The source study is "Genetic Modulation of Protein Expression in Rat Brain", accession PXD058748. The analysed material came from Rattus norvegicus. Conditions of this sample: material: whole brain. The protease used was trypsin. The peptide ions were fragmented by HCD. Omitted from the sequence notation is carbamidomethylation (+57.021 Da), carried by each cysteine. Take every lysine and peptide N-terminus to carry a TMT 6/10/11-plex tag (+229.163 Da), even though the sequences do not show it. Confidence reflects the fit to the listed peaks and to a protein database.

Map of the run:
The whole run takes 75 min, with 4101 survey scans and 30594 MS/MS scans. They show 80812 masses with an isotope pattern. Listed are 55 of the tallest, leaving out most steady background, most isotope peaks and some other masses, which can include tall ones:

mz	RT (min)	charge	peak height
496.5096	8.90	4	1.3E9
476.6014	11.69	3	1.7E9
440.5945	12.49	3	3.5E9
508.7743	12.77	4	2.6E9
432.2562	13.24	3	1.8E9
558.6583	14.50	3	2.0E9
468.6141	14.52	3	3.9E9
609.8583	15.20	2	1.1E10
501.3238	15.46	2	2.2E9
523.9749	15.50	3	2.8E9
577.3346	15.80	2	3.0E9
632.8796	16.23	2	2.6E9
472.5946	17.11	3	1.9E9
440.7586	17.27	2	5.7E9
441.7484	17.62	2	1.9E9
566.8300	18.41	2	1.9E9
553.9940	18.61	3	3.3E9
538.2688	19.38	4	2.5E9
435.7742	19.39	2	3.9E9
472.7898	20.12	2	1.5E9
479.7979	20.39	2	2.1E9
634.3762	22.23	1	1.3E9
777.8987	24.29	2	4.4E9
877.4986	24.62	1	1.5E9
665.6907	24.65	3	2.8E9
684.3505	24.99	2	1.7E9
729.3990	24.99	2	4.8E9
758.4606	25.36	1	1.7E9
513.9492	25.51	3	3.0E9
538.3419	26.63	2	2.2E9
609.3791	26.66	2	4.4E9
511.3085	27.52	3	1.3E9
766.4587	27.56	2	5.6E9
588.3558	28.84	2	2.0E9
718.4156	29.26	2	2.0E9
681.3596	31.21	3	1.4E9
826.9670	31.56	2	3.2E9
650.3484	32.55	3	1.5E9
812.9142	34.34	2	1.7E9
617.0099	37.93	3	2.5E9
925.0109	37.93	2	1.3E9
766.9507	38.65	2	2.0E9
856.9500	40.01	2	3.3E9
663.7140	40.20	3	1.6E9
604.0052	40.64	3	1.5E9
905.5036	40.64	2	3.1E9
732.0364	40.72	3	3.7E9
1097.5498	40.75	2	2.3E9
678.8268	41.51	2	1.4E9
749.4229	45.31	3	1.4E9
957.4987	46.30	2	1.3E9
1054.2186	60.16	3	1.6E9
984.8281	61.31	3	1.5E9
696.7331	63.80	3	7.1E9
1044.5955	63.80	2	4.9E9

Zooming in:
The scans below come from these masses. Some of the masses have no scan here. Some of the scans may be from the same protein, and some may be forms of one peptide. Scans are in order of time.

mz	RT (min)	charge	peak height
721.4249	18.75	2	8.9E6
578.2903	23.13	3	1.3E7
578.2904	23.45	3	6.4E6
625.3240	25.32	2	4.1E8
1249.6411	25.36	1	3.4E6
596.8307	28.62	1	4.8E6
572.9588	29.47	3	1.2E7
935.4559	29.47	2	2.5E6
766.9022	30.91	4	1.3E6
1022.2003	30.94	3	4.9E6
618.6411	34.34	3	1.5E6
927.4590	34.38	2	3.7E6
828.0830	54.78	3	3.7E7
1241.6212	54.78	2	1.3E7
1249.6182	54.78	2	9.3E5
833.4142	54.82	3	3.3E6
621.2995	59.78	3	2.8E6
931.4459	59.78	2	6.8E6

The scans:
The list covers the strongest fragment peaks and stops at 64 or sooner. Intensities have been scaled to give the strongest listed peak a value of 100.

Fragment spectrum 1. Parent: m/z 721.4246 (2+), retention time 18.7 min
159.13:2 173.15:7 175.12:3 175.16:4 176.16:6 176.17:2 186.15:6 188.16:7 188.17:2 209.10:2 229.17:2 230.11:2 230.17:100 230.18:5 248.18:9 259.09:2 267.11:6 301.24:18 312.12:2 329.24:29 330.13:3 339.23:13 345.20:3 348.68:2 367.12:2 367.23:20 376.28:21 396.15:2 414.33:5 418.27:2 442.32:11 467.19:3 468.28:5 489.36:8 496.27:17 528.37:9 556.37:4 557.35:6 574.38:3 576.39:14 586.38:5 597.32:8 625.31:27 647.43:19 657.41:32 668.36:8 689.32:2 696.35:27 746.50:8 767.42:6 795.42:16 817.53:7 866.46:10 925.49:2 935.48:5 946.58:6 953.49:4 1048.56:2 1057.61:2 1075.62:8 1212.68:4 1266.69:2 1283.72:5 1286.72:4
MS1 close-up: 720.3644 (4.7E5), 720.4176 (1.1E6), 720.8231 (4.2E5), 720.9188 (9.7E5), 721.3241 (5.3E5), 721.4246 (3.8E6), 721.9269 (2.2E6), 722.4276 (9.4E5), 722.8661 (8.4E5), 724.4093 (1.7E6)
Best hit: HEEAVASLK
Assignment confidence: 99%
Other candidates: -
Matched peaks:
| m/z | ion |
|---|---|
| 230.17 | cleaved tag |
| 696.35 | b4 |
| 625.31 | b3 |
| 376.28 | y1 |
| 367.23 | b1 |
| 647.43 | y4 |
| 496.27 | b2 |
| 795.42 | b5 |
| 576.39 | y3 |
| 339.23 | a1 |
| 866.46 | b6 |
| 597.32 | a3 |
| 668.36 | a4 |
| 1075.62 | y8 |
| 489.36 | y2 |
| 746.50 | y5 |
| 817.53 | y6 |
| 946.58 | y7 |
| 767.42 | a5 |
| 468.28 | a2 |
| 935.48 | b7-H2O |
| 953.49 | b7 |
| 330.13 | int(EEA) |
| 925.49 | a7 |
| 1048.56 | b8-H2O |
| 312.12 | int(EEA-H2O) |
| 259.09 | int(EE) |
| 348.68 | b4(2+) |
| 1057.61 | y8-H2O |

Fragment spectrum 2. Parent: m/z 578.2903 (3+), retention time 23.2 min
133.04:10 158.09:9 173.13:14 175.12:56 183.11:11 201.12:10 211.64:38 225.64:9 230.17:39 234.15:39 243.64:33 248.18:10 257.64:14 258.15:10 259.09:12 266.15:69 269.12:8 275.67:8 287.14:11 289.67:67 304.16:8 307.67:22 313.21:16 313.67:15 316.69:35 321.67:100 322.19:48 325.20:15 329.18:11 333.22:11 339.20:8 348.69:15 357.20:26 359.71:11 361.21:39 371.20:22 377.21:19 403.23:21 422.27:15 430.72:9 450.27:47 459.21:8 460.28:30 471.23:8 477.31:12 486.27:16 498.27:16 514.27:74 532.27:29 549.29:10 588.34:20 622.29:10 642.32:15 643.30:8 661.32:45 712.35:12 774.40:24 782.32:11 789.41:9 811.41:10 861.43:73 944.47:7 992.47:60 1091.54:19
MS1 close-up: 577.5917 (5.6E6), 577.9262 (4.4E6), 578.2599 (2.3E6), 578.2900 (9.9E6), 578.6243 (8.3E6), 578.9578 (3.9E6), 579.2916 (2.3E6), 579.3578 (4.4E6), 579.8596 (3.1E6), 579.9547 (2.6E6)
Best hit: M(ox)HQVMSIEEVER
Assignment confidence: 99%
Other candidates: -
Matched peaks:
| m/z | ion |
|---|---|
| 321.67 | b3(2+) |
| 514.27 | b2 |
| 861.43 | y7 |
| 992.47 | y8 |
| 175.12 | y1 |
| 450.27 | b2-CH4SO |
| 661.32 | y5 |
| 230.17 | cleaved tag |
| 532.27 | y4 |
| 774.40 | y6 |
| 371.20 | b4(2+) |
| 403.23 | y3 |
| 1091.54 | y9 |
| 377.21 | b1 |
| 486.27 | a2 |
| 642.32 | b3 |
| 257.64 | b2(2+) |
| 173.13 | int(SI-CO) |
| 259.09 | int(EE) |
| 287.14 | y2-NH3 |
| 183.11 | int(SI-H2O) |
| 201.12 | int(SI) |
| 158.09 | y1-NH3 |
| 459.21 | int(SIEE) |
| 471.23 | b6-H2O(2+) |
| 643.30 | y5-H2O |
| 304.16 | y2 |

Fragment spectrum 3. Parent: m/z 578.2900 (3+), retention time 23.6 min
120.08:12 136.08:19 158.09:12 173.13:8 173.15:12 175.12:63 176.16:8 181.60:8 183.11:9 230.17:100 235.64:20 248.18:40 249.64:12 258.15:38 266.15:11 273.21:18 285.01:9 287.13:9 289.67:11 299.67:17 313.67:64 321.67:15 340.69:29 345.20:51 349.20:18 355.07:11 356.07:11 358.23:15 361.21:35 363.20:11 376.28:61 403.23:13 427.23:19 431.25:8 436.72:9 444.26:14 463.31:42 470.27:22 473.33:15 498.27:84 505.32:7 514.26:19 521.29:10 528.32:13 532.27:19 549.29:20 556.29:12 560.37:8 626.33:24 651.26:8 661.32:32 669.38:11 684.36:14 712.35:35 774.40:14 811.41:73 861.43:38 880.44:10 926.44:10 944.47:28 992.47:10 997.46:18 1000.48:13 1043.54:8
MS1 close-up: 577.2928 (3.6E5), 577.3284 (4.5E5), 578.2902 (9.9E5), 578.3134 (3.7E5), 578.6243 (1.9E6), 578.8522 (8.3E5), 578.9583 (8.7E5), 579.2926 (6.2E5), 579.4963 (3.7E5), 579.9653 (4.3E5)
Same precursor as scan 2 and at about the same time. A modification may sit on another residue here, which would move the fragments between the two sites. Shared peaks include scan 2's y1, y3, y4, y5, y6 and y7.
Best hit: MHQVM(ox)SIEEVER
Assignment confidence: 99%
Other candidates: -
Matched peaks:
| m/z | ion |
|---|---|
| 230.17 | cleaved tag |
| 498.27 | b2 |
| 313.67 | b3(2+) |
| 175.12 | y1 |
| 861.43 | y7 |
| 361.21 | b1 |
| 661.32 | y5 |
| 944.47 | y8-CH4SO |
| 626.33 | b3 |
| 470.27 | a2 |
| 532.27 | y4 |
| 514.26 | y4-H2O |
| 774.40 | y6 |
| 403.23 | y3 |
| 158.09 | y1-NH3 |
| 249.64 | b2(2+) |
| 363.20 | b4(2+) |
| 436.72 | b5(2+) |
| 287.13 | y2-NH3 |
| 1043.54 | y9-CH4SO |

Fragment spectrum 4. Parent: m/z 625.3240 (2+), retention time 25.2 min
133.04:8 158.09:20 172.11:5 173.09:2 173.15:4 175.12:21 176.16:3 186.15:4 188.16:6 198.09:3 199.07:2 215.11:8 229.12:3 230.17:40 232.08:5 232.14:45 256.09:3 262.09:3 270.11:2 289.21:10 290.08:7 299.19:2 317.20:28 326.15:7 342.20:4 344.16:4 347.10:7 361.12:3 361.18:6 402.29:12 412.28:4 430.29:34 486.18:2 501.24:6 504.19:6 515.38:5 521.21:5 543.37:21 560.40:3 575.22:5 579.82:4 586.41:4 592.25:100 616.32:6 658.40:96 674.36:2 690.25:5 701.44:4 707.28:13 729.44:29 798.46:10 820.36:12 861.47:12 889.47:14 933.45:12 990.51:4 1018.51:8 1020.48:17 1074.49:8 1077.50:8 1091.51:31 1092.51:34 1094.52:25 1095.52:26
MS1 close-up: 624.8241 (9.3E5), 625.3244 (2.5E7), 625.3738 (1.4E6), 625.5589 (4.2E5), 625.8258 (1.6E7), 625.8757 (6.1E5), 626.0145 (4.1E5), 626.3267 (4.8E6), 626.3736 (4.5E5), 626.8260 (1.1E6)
Best hit: SLLDACEGR
Assignment confidence: 99%
Other candidates: -
Matched peaks:
| m/z | ion |
|---|---|
| 592.25 | y5 |
| 658.40 | b4 |
| 232.14 | y2 |
| 230.17 | cleaved tag |
| 430.29 | b2 |
| 729.44 | b5 |
| 317.20 | b1 |
| 175.12 | y1 |
| 543.37 | b3 |
| 158.09 | y1-NH3 |
| 889.47 | b6 |
| 707.28 | y6 |
| 933.45 | y8 |
| 820.36 | y7 |
| 861.47 | a6 |
| 402.29 | a2 |
| 289.21 | a1 |
| 215.11 | y2-NH3 |
| 133.04 | immonium C(cam) |
| 1018.51 | b7 |
| 347.10 | int(DAC) |
| 290.08 | int(CE) |
| 504.19 | y4-NH3 |
| 361.18 | y3 |
| 616.32 | precursor-H2O(2+) |
| 232.08 | int(AC) |
| 521.21 | y4 |
| 575.22 | y5-NH3 |
| 690.25 | y6-NH3 |
| 515.38 | a3 |
| 344.16 | y3-NH3 |
| 990.51 | a7 |
| 701.44 | a5 |
| 342.20 | int(LLD) |
| 412.28 | b2-H2O |
| 262.09 | int(CE-CO) |
| 361.12 | int(ACE) |
| 229.12 | int(LD) |

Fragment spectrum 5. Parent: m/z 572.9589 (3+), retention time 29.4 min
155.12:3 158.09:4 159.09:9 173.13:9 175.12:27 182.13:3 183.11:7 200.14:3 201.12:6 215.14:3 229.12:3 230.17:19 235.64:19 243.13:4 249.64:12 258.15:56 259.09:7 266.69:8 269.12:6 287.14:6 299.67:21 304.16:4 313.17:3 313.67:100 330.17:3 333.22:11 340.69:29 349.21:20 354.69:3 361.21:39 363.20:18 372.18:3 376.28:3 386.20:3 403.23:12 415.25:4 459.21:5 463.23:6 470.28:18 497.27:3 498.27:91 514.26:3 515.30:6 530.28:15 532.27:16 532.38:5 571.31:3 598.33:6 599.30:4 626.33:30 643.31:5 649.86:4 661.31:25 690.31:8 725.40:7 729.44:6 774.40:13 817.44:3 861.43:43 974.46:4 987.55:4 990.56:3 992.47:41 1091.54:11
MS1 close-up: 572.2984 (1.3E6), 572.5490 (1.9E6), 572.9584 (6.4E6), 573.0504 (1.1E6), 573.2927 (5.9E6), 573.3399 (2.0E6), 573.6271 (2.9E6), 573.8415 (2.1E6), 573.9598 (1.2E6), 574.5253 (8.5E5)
Against scan 3, this peptide measures about 15.99 Da lighter. The peaks in common include scan 3's b3(2+), b4(2+), y1, y3, y4, y5, y6 and y7.
Best hit: MHQVMSIEEVER
Assignment confidence: 99%
Other candidates: -
Matched peaks:
| m/z | ion |
|---|---|
| 313.67 | b3(2+) |
| 498.27 | b2 |
| 861.43 | y7 |
| 992.47 | y8 |
| 361.21 | b1 |
| 626.33 | b3 |
| 175.12 | y1 |
| 661.31 | y5 |
| 230.17 | cleaved tag |
| 470.28 | a2 |
| 363.20 | b4(2+) |
| 532.27 | y4 |
| 774.40 | y6 |
| 403.23 | y3 |
| 249.64 | b2(2+) |
| 1091.54 | y9 |
| 333.22 | a1 |
| 173.13 | int(SI-CO) |
| 183.11 | int(SI-H2O) |
| 725.40 | b4 |
| 259.09 | int(EE) |
| 598.33 | a3 |
| 201.12 | int(SI) |
| 287.14 | y2-NH3 |
| 463.23 | b6-H2O(2+) |
| 459.21 | int(SIEE) |
| 643.31 | y5-H2O |
| 304.16 | y2 |
| 158.09 | y1-NH3 |
| 974.46 | y8-H2O |
| 243.13 | int(IE) |
| 386.20 | y3-NH3 |
| 229.12 | int(EV) |
| 330.17 | int(SIE) |
| 354.69 | b4-NH3(2+) |
| 372.18 | int(IEE) |
| 514.26 | y4-H2O |
| 215.14 | int(IE-CO) |

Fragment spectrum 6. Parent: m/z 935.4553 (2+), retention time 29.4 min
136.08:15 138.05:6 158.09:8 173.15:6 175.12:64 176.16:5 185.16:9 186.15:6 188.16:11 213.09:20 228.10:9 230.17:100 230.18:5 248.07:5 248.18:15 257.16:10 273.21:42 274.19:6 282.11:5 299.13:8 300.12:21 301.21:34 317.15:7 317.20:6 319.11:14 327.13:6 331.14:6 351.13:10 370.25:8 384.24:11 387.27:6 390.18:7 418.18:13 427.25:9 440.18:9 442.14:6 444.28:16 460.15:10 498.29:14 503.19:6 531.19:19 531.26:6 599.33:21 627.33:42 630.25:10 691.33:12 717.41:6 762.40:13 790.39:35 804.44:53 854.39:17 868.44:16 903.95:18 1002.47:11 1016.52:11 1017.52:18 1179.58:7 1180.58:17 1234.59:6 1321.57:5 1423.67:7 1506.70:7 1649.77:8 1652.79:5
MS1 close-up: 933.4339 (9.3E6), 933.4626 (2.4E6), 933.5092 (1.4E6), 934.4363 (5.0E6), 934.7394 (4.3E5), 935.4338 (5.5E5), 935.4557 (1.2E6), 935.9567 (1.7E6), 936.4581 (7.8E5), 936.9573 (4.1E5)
Best hit: AM(ox)NEYPDSCAVLVR
Assignment confidence: 99%
Other candidates: -
Matched peaks:
| m/z | ion |
|---|---|
| 230.17 | cleaved tag |
| 175.12 | y1 |
| 804.44 | y7 |
| 627.33 | b4-CH4SO |
| 273.21 | a1 |
| 790.39 | b5-CH4SO |
| 301.21 | b1 |
| 300.12 | int(PDS) |
| 531.19 | int(PDSCA) |
| 854.39 | b5 |
| 136.08 | immonium Y |
| 319.11 | int(SCA) |
| 498.29 | b3-CH4SO |
| 418.18 | int(SCAV) |
| 691.33 | b4 |
| 384.24 | b2-CH4SO |
| 1016.52 | y9 |
| 1002.47 | b7-CH4SO |
| 630.25 | int(PDSCAV) |
| 257.16 | y2-NH3 |
| 460.15 | int(PDSC) |
| 370.25 | y3-NH3 |
| 158.09 | y1-NH3 |
| 1179.58 | y10 |
| 274.19 | y2 |
| 387.27 | y3 |
| 717.41 | y6 |
| 331.14 | int(CAV) |
| 282.11 | int(PDS-H2O) |

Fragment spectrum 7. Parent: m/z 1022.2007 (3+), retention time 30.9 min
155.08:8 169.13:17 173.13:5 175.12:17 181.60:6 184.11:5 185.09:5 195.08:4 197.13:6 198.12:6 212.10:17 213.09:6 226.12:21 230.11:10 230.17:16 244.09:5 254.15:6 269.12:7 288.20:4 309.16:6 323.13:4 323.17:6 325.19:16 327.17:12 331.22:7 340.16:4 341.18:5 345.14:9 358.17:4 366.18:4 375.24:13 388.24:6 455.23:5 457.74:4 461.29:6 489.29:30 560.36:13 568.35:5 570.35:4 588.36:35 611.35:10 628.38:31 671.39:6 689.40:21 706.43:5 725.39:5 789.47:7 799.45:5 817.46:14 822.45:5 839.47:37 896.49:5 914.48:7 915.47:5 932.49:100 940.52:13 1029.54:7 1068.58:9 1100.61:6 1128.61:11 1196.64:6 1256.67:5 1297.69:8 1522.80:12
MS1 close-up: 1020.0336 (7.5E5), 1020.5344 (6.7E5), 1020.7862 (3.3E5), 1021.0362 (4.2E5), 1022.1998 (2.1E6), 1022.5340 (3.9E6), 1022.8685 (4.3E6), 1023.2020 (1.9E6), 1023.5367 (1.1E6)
Best hit: TGTVTQDPVQASQPQTQQTPNPGVSLR
Assignment confidence: 99%
Other candidates: -
Matched peaks:
| m/z | ion |
|---|---|
| 932.49 | b7 |
| 839.47 | y8 |
| 588.36 | b4 |
| 628.38 | y6 |
| 489.29 | b3 |
| 226.12 | int(QP) |
| 689.40 | b5 |
| 212.10 | int(PN) |
| 169.13 | int(PV-CO) |
| 175.12 | y1 |
| 325.19 | int(PVQ) |
| 230.17 | cleaved tag |
| 817.46 | b6 |
| 375.24 | y3 |
| 560.36 | a4 |
| 940.52 | y9 |
| 1522.80 | y14 |
| 327.17 | int(PQT) |
| 1128.61 | b9 |
| 230.11 | int(TQ) |
| 611.35 | y6-NH3 |
| 1068.58 | y10 |
| 345.14 | int(TQD) |
| 155.08 | int(PG) |
| 1297.69 | y12 |
| 789.47 | a6 |
| 914.48 | b7-H2O |
| 331.22 | b1 |
| 269.12 | int(NPG) |
| 1029.54 | b8 |
| 1100.61 | a9 |
| 198.12 | int(QP-CO) |
| 197.13 | int(PV) |
| 461.29 | a3 |
| 388.24 | b2 |
| 671.39 | b5-H2O |
| 213.09 | int(DP) |
| 254.15 | int(PGV) |
| 309.16 | int(PNP) |
| 1196.64 | y11 |
| 455.23 | int(QPQT) |
| 1256.67 | b10 |
| 185.09 | int(DP-CO) |
| 184.11 | int(PN-CO) |
| 244.09 | int(QD) |
| 799.45 | b6-H2O |
| 822.45 | y8-NH3 |
| 341.18 | int(PGVS) |
| 915.47 | b7-NH3 |
| 725.39 | y7-NH3 |
| 570.35 | b4-H2O |
| 366.18 | int(PNPG) |
| 288.20 | y2 |
| 340.16 | int(QTQ-H2O) |
| 358.17 | int(QTQ) |

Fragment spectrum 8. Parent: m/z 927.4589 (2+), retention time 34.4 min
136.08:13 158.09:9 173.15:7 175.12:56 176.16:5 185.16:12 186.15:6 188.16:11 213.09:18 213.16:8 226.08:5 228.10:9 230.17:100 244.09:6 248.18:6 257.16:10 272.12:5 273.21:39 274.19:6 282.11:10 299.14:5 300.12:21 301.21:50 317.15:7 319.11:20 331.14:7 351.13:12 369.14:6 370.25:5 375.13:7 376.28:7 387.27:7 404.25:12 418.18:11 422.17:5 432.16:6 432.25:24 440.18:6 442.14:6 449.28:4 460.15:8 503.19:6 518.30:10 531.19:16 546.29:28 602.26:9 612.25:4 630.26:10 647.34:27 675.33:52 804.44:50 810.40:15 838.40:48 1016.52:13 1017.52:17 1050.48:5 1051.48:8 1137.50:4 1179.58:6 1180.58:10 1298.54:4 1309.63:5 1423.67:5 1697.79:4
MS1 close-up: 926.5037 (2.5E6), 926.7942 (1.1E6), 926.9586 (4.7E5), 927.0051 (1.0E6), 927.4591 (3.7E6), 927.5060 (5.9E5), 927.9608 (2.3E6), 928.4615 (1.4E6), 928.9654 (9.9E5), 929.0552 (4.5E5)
Relative to scan 6, the neutral mass is about 15.99 Da lighter. Recurring here: that scan's b1, y1, y2, y3, y7, y9 and y10. Shifted by that mass: that scan's b4 to 675.33, b5 to 838.40.
Best hit: AMNEYPDSCAVLVR
Assignment confidence: 99%
Other candidates: -
Matched peaks:
| m/z | ion |
|---|---|
| 230.17 | cleaved tag |
| 175.12 | y1 |
| 675.33 | b4 |
| 804.44 | y7 |
| 301.21 | b1 |
| 838.40 | b5 |
| 273.21 | a1 |
| 546.29 | b3 |
| 647.34 | a4 |
| 432.25 | b2 |
| 300.12 | int(PDS) |
| 319.11 | int(SCA) |
| 213.09 | int(PD) |
| 1017.52 | y9 isotope |
| 531.19 | int(PDSCA) |
| 810.40 | a5 |
| 136.08 | immonium Y |
| 1016.52 | y9 |
| 404.25 | a2 |
| 185.16 | int(VL-CO) |
| 418.18 | int(SCAV) |
| 257.16 | y2-NH3 |
| 518.30 | a3 |
| 630.26 | int(PDSCAV) |
| 282.11 | int(PDS-H2O) |
| 158.09 | y1-NH3 |
| 460.15 | int(PDSC) |
| 213.16 | int(VL) |
| 387.27 | y3 |
| 331.14 | int(CAV) |
| 375.13 | int(MNE) |
| 274.19 | y2 |
| 244.09 | int(NE) |
| 1179.58 | y10 |
| 226.08 | int(NE-H2O) |
| 1050.48 | b7 |
| 370.25 | y3-NH3 |
| 1137.50 | b8 |

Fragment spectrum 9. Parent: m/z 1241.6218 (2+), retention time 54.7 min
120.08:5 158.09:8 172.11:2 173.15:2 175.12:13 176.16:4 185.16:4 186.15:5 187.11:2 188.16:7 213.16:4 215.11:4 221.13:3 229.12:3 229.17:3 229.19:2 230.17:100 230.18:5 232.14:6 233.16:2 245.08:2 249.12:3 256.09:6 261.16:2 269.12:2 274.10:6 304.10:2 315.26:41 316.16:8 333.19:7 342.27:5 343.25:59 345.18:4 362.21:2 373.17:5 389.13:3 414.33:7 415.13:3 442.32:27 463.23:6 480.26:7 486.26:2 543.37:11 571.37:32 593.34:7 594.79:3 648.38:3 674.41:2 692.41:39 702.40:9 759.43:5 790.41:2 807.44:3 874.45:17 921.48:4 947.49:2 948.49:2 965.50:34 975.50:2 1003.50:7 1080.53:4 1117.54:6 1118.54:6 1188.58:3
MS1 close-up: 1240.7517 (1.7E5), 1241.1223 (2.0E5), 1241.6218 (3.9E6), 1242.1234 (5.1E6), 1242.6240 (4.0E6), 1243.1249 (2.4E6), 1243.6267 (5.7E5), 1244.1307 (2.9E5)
Best hit: IVEMGDENATLDGTDVLFTGR
Assignment confidence: 99%
Other candidates: -
Matched peaks:
| m/z | ion |
|---|---|
| 230.17 | cleaved tag |
| 343.25 | b1 |
| 315.26 | a1 |
| 692.41 | y6 |
| 965.50 | y9 |
| 571.37 | b3 |
| 442.32 | b2 |
| 874.45 | b6 |
| 175.12 | y1 |
| 543.37 | a3 |
| 702.40 | b4 |
| 158.09 | y1-NH3 |
| 316.16 | y3-NH3 |
| 480.26 | y4 |
| 593.34 | y5 |
| 414.33 | a2 |
| 1003.50 | b7 |
| 333.19 | y3 |
| 1118.54 | b8 isotope |
| 1117.54 | b8 |
| 232.14 | y2 |
| 463.23 | y4-NH3 |
| 256.09 | int(DGT-H2O) |
| 274.10 | int(DGT) |
| 759.43 | b5 |
| 120.08 | immonium F |
| 373.17 | int(GTDV) |
| 215.11 | y2-NH3 |
| 185.16 | int(VL-CO) |
| 213.16 | int(VL) |
| 1080.53 | y10 |
| 389.13 | int(DGTD) |
| 229.12 | int(VE) |
| 807.44 | y7 |
| 221.13 | int(FT-CO) |
| 1188.58 | b9 |
| 249.12 | int(FT) |
| 233.16 | int(LF-CO) |
| 304.10 | int(MGD) |
| 948.49 | y9-H2O isotope |
| 261.16 | int(LF) |
| 790.41 | y7-NH3 |
| 674.41 | a4 |
| 947.49 | y9-H2O |
| 362.21 | int(LFT) |
| 975.50 | a7 |
| 245.08 | int(DE) |

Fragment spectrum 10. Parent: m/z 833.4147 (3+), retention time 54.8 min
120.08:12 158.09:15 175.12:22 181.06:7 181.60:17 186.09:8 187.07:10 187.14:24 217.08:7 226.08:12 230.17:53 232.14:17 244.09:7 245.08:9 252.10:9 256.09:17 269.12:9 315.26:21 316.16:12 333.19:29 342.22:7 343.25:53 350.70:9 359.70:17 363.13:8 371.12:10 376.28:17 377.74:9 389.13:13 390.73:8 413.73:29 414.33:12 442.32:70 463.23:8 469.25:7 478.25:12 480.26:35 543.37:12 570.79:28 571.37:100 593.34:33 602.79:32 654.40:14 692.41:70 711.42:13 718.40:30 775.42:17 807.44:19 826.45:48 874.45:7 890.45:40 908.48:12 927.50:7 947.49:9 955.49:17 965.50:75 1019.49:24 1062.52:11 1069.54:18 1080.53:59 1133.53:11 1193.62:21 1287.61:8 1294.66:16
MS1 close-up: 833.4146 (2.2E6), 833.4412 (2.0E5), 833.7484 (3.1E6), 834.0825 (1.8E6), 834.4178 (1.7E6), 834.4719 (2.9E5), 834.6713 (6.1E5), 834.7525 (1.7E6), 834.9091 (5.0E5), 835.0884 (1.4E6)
Compared with scan 9, the neutral mass is about 15.99 Da heavier. Shared peaks include that scan's y2, y3, y4, y5, y6, y7, y9 and y10. Moved by the same mass: scan 9's b4 to 718.40, b5 to 775.42, b6 to 890.45, b7 to 1019.49, b8 to 1133.53.
Best hit: IVEM(ox)GDENATLDGTDVLFTGR
Assignment confidence: 99%
Other candidates: -
Matched peaks:
| m/z | ion |
|---|---|
| 571.37 | b3 |
| 965.50 | y9 |
| 692.41 | y6 |
| 442.32 | b2 |
| 1080.53 | y10 |
| 230.17 | cleaved tag |
| 343.25 | b1 |
| 826.45 | b6-CH4SO |
| 890.45 | b6 |
| 480.26 | y4 |
| 593.34 | y5 |
| 718.40 | b4 |
| 333.19 | y3 |
| 1019.49 | b7 |
| 175.12 | y1 |
| 1193.62 | y11 |
| 315.26 | a1 |
| 807.44 | y7 |
| 1069.54 | b8-CH4SO |
| 775.42 | b5 |
| 955.49 | b7-CH4SO |
| 232.14 | y2 |
| 1294.66 | y12 |
| 158.09 | y1-NH3 |
| 654.40 | b4-CH4SO |
| 389.13 | int(DGTD) |
| 711.42 | b5-CH4SO |
| 316.16 | y3-NH3 |
| 120.08 | immonium F |
| 226.08 | int(EN-H2O) |
| 543.37 | a3 |
| 908.48 | y8 |
| 414.33 | a2 |
| 1062.52 | y10-H2O |
| 1133.53 | b8 |
| 947.49 | y9-H2O |
| 245.08 | int(DE) |
| 463.23 | y4-NH3 |
| 186.09 | int(NA) |
| 1287.61 | b10-H2O |
| 244.09 | int(EN) |
| 217.08 | int(TD) |

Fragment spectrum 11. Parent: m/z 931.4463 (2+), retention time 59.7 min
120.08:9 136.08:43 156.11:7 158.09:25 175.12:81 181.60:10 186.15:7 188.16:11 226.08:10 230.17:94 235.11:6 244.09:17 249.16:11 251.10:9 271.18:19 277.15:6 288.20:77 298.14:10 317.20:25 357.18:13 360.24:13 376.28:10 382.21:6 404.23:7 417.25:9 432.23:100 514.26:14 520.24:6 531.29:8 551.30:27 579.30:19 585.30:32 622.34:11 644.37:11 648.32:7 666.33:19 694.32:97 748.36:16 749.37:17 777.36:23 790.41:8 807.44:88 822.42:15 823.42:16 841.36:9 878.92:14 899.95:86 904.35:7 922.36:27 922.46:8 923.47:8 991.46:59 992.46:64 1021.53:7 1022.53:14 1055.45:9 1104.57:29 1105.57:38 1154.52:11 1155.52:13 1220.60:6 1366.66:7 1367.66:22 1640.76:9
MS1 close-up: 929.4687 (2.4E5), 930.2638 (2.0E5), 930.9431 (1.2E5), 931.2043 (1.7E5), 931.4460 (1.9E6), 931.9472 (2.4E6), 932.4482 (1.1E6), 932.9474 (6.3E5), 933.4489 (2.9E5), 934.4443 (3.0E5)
Best hit: SDFDM(ox)VDYLNELR
Assignment confidence: 99%
Other candidates: -
Matched peaks:
| m/z | ion |
|---|---|
| 432.23 | b2 |
| 694.32 | b4 |
| 230.17 | cleaved tag |
| 807.44 | y6 |
| 175.12 | y1 |
| 288.20 | y2 |
| 992.46 | b7-CH4SO isotope |
| 991.46 | b7-CH4SO |
| 136.08 | immonium Y |
| 1105.57 | y9-CH4SO isotope |
| 1104.57 | y9-CH4SO |
| 551.30 | a3 |
| 158.09 | y1-NH3 |
| 317.20 | b1 |
| 777.36 | b5-CH4SO |
| 271.18 | y2-NH3 |
| 579.30 | b3 |
| 666.33 | a4 |
| 244.09 | int(NE) |
| 514.26 | y4-NH3 |
| 1155.52 | b8-CH4SO isotope |
| 357.18 | int(LNE) |
| 1154.52 | b8-CH4SO |
| 644.37 | y5 |
| 249.16 | int(YL-CO) |
| 226.08 | int(NE-H2O) |
| 417.25 | y3 |
| 120.08 | immonium F |
| 841.36 | b5 |
| 1055.45 | b7 |
| 923.47 | y7 isotope |
| 922.46 | y7 |
| 531.29 | y4 |
| 790.41 | y6-NH3 |
| 1021.53 | y8 |
| 404.23 | a2 |
| 1366.66 | y11-CH4SO |
| 520.24 | int(YLNE) |
| 277.15 | int(YL) |

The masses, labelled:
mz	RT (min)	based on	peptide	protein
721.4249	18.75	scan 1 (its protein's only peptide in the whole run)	HEEAVASLK	Dlg3 (rests on one peptide)
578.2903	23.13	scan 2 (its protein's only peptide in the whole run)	M(ox)HQVMSIEEVER	Chmp6 (rests on one peptide)
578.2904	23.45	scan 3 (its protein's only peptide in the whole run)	MHQVM(ox)SIEEVER	Chmp6 (rests on one peptide)
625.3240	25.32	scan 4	SLLDACEGR	Sptbn1
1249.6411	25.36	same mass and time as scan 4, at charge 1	SLLDACEGR	Sptbn1
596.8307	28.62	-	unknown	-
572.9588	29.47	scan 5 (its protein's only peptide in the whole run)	MHQVMSIEEVER	Chmp6 (rests on one peptide)
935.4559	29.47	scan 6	AM(ox)NEYPDSCAVLVR	Apip
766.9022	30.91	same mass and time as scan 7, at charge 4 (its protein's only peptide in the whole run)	TGTVTQDPVQASQPQTQQTPNPGVSLR	Katnb1 (rests on one peptide)
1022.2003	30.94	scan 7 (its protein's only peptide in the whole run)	TGTVTQDPVQASQPQTQQTPNPGVSLR	Katnb1 (rests on one peptide)
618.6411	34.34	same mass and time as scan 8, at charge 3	AMNEYPDSCAVLVR	Apip
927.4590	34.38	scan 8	AMNEYPDSCAVLVR	Apip
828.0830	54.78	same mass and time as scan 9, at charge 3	IVEMGDENATLDGTDVLFTGR	Ddah2
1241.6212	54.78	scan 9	IVEMGDENATLDGTDVLFTGR	Ddah2
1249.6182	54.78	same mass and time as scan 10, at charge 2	IVEM(ox)GDENATLDGTDVLFTGR	Ddah2
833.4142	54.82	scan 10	IVEM(ox)GDENATLDGTDVLFTGR	Ddah2
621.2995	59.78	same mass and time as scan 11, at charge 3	SDFDM(ox)VDYLNELR	Kpnb1
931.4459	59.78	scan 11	SDFDM(ox)VDYLNELR	Kpnb1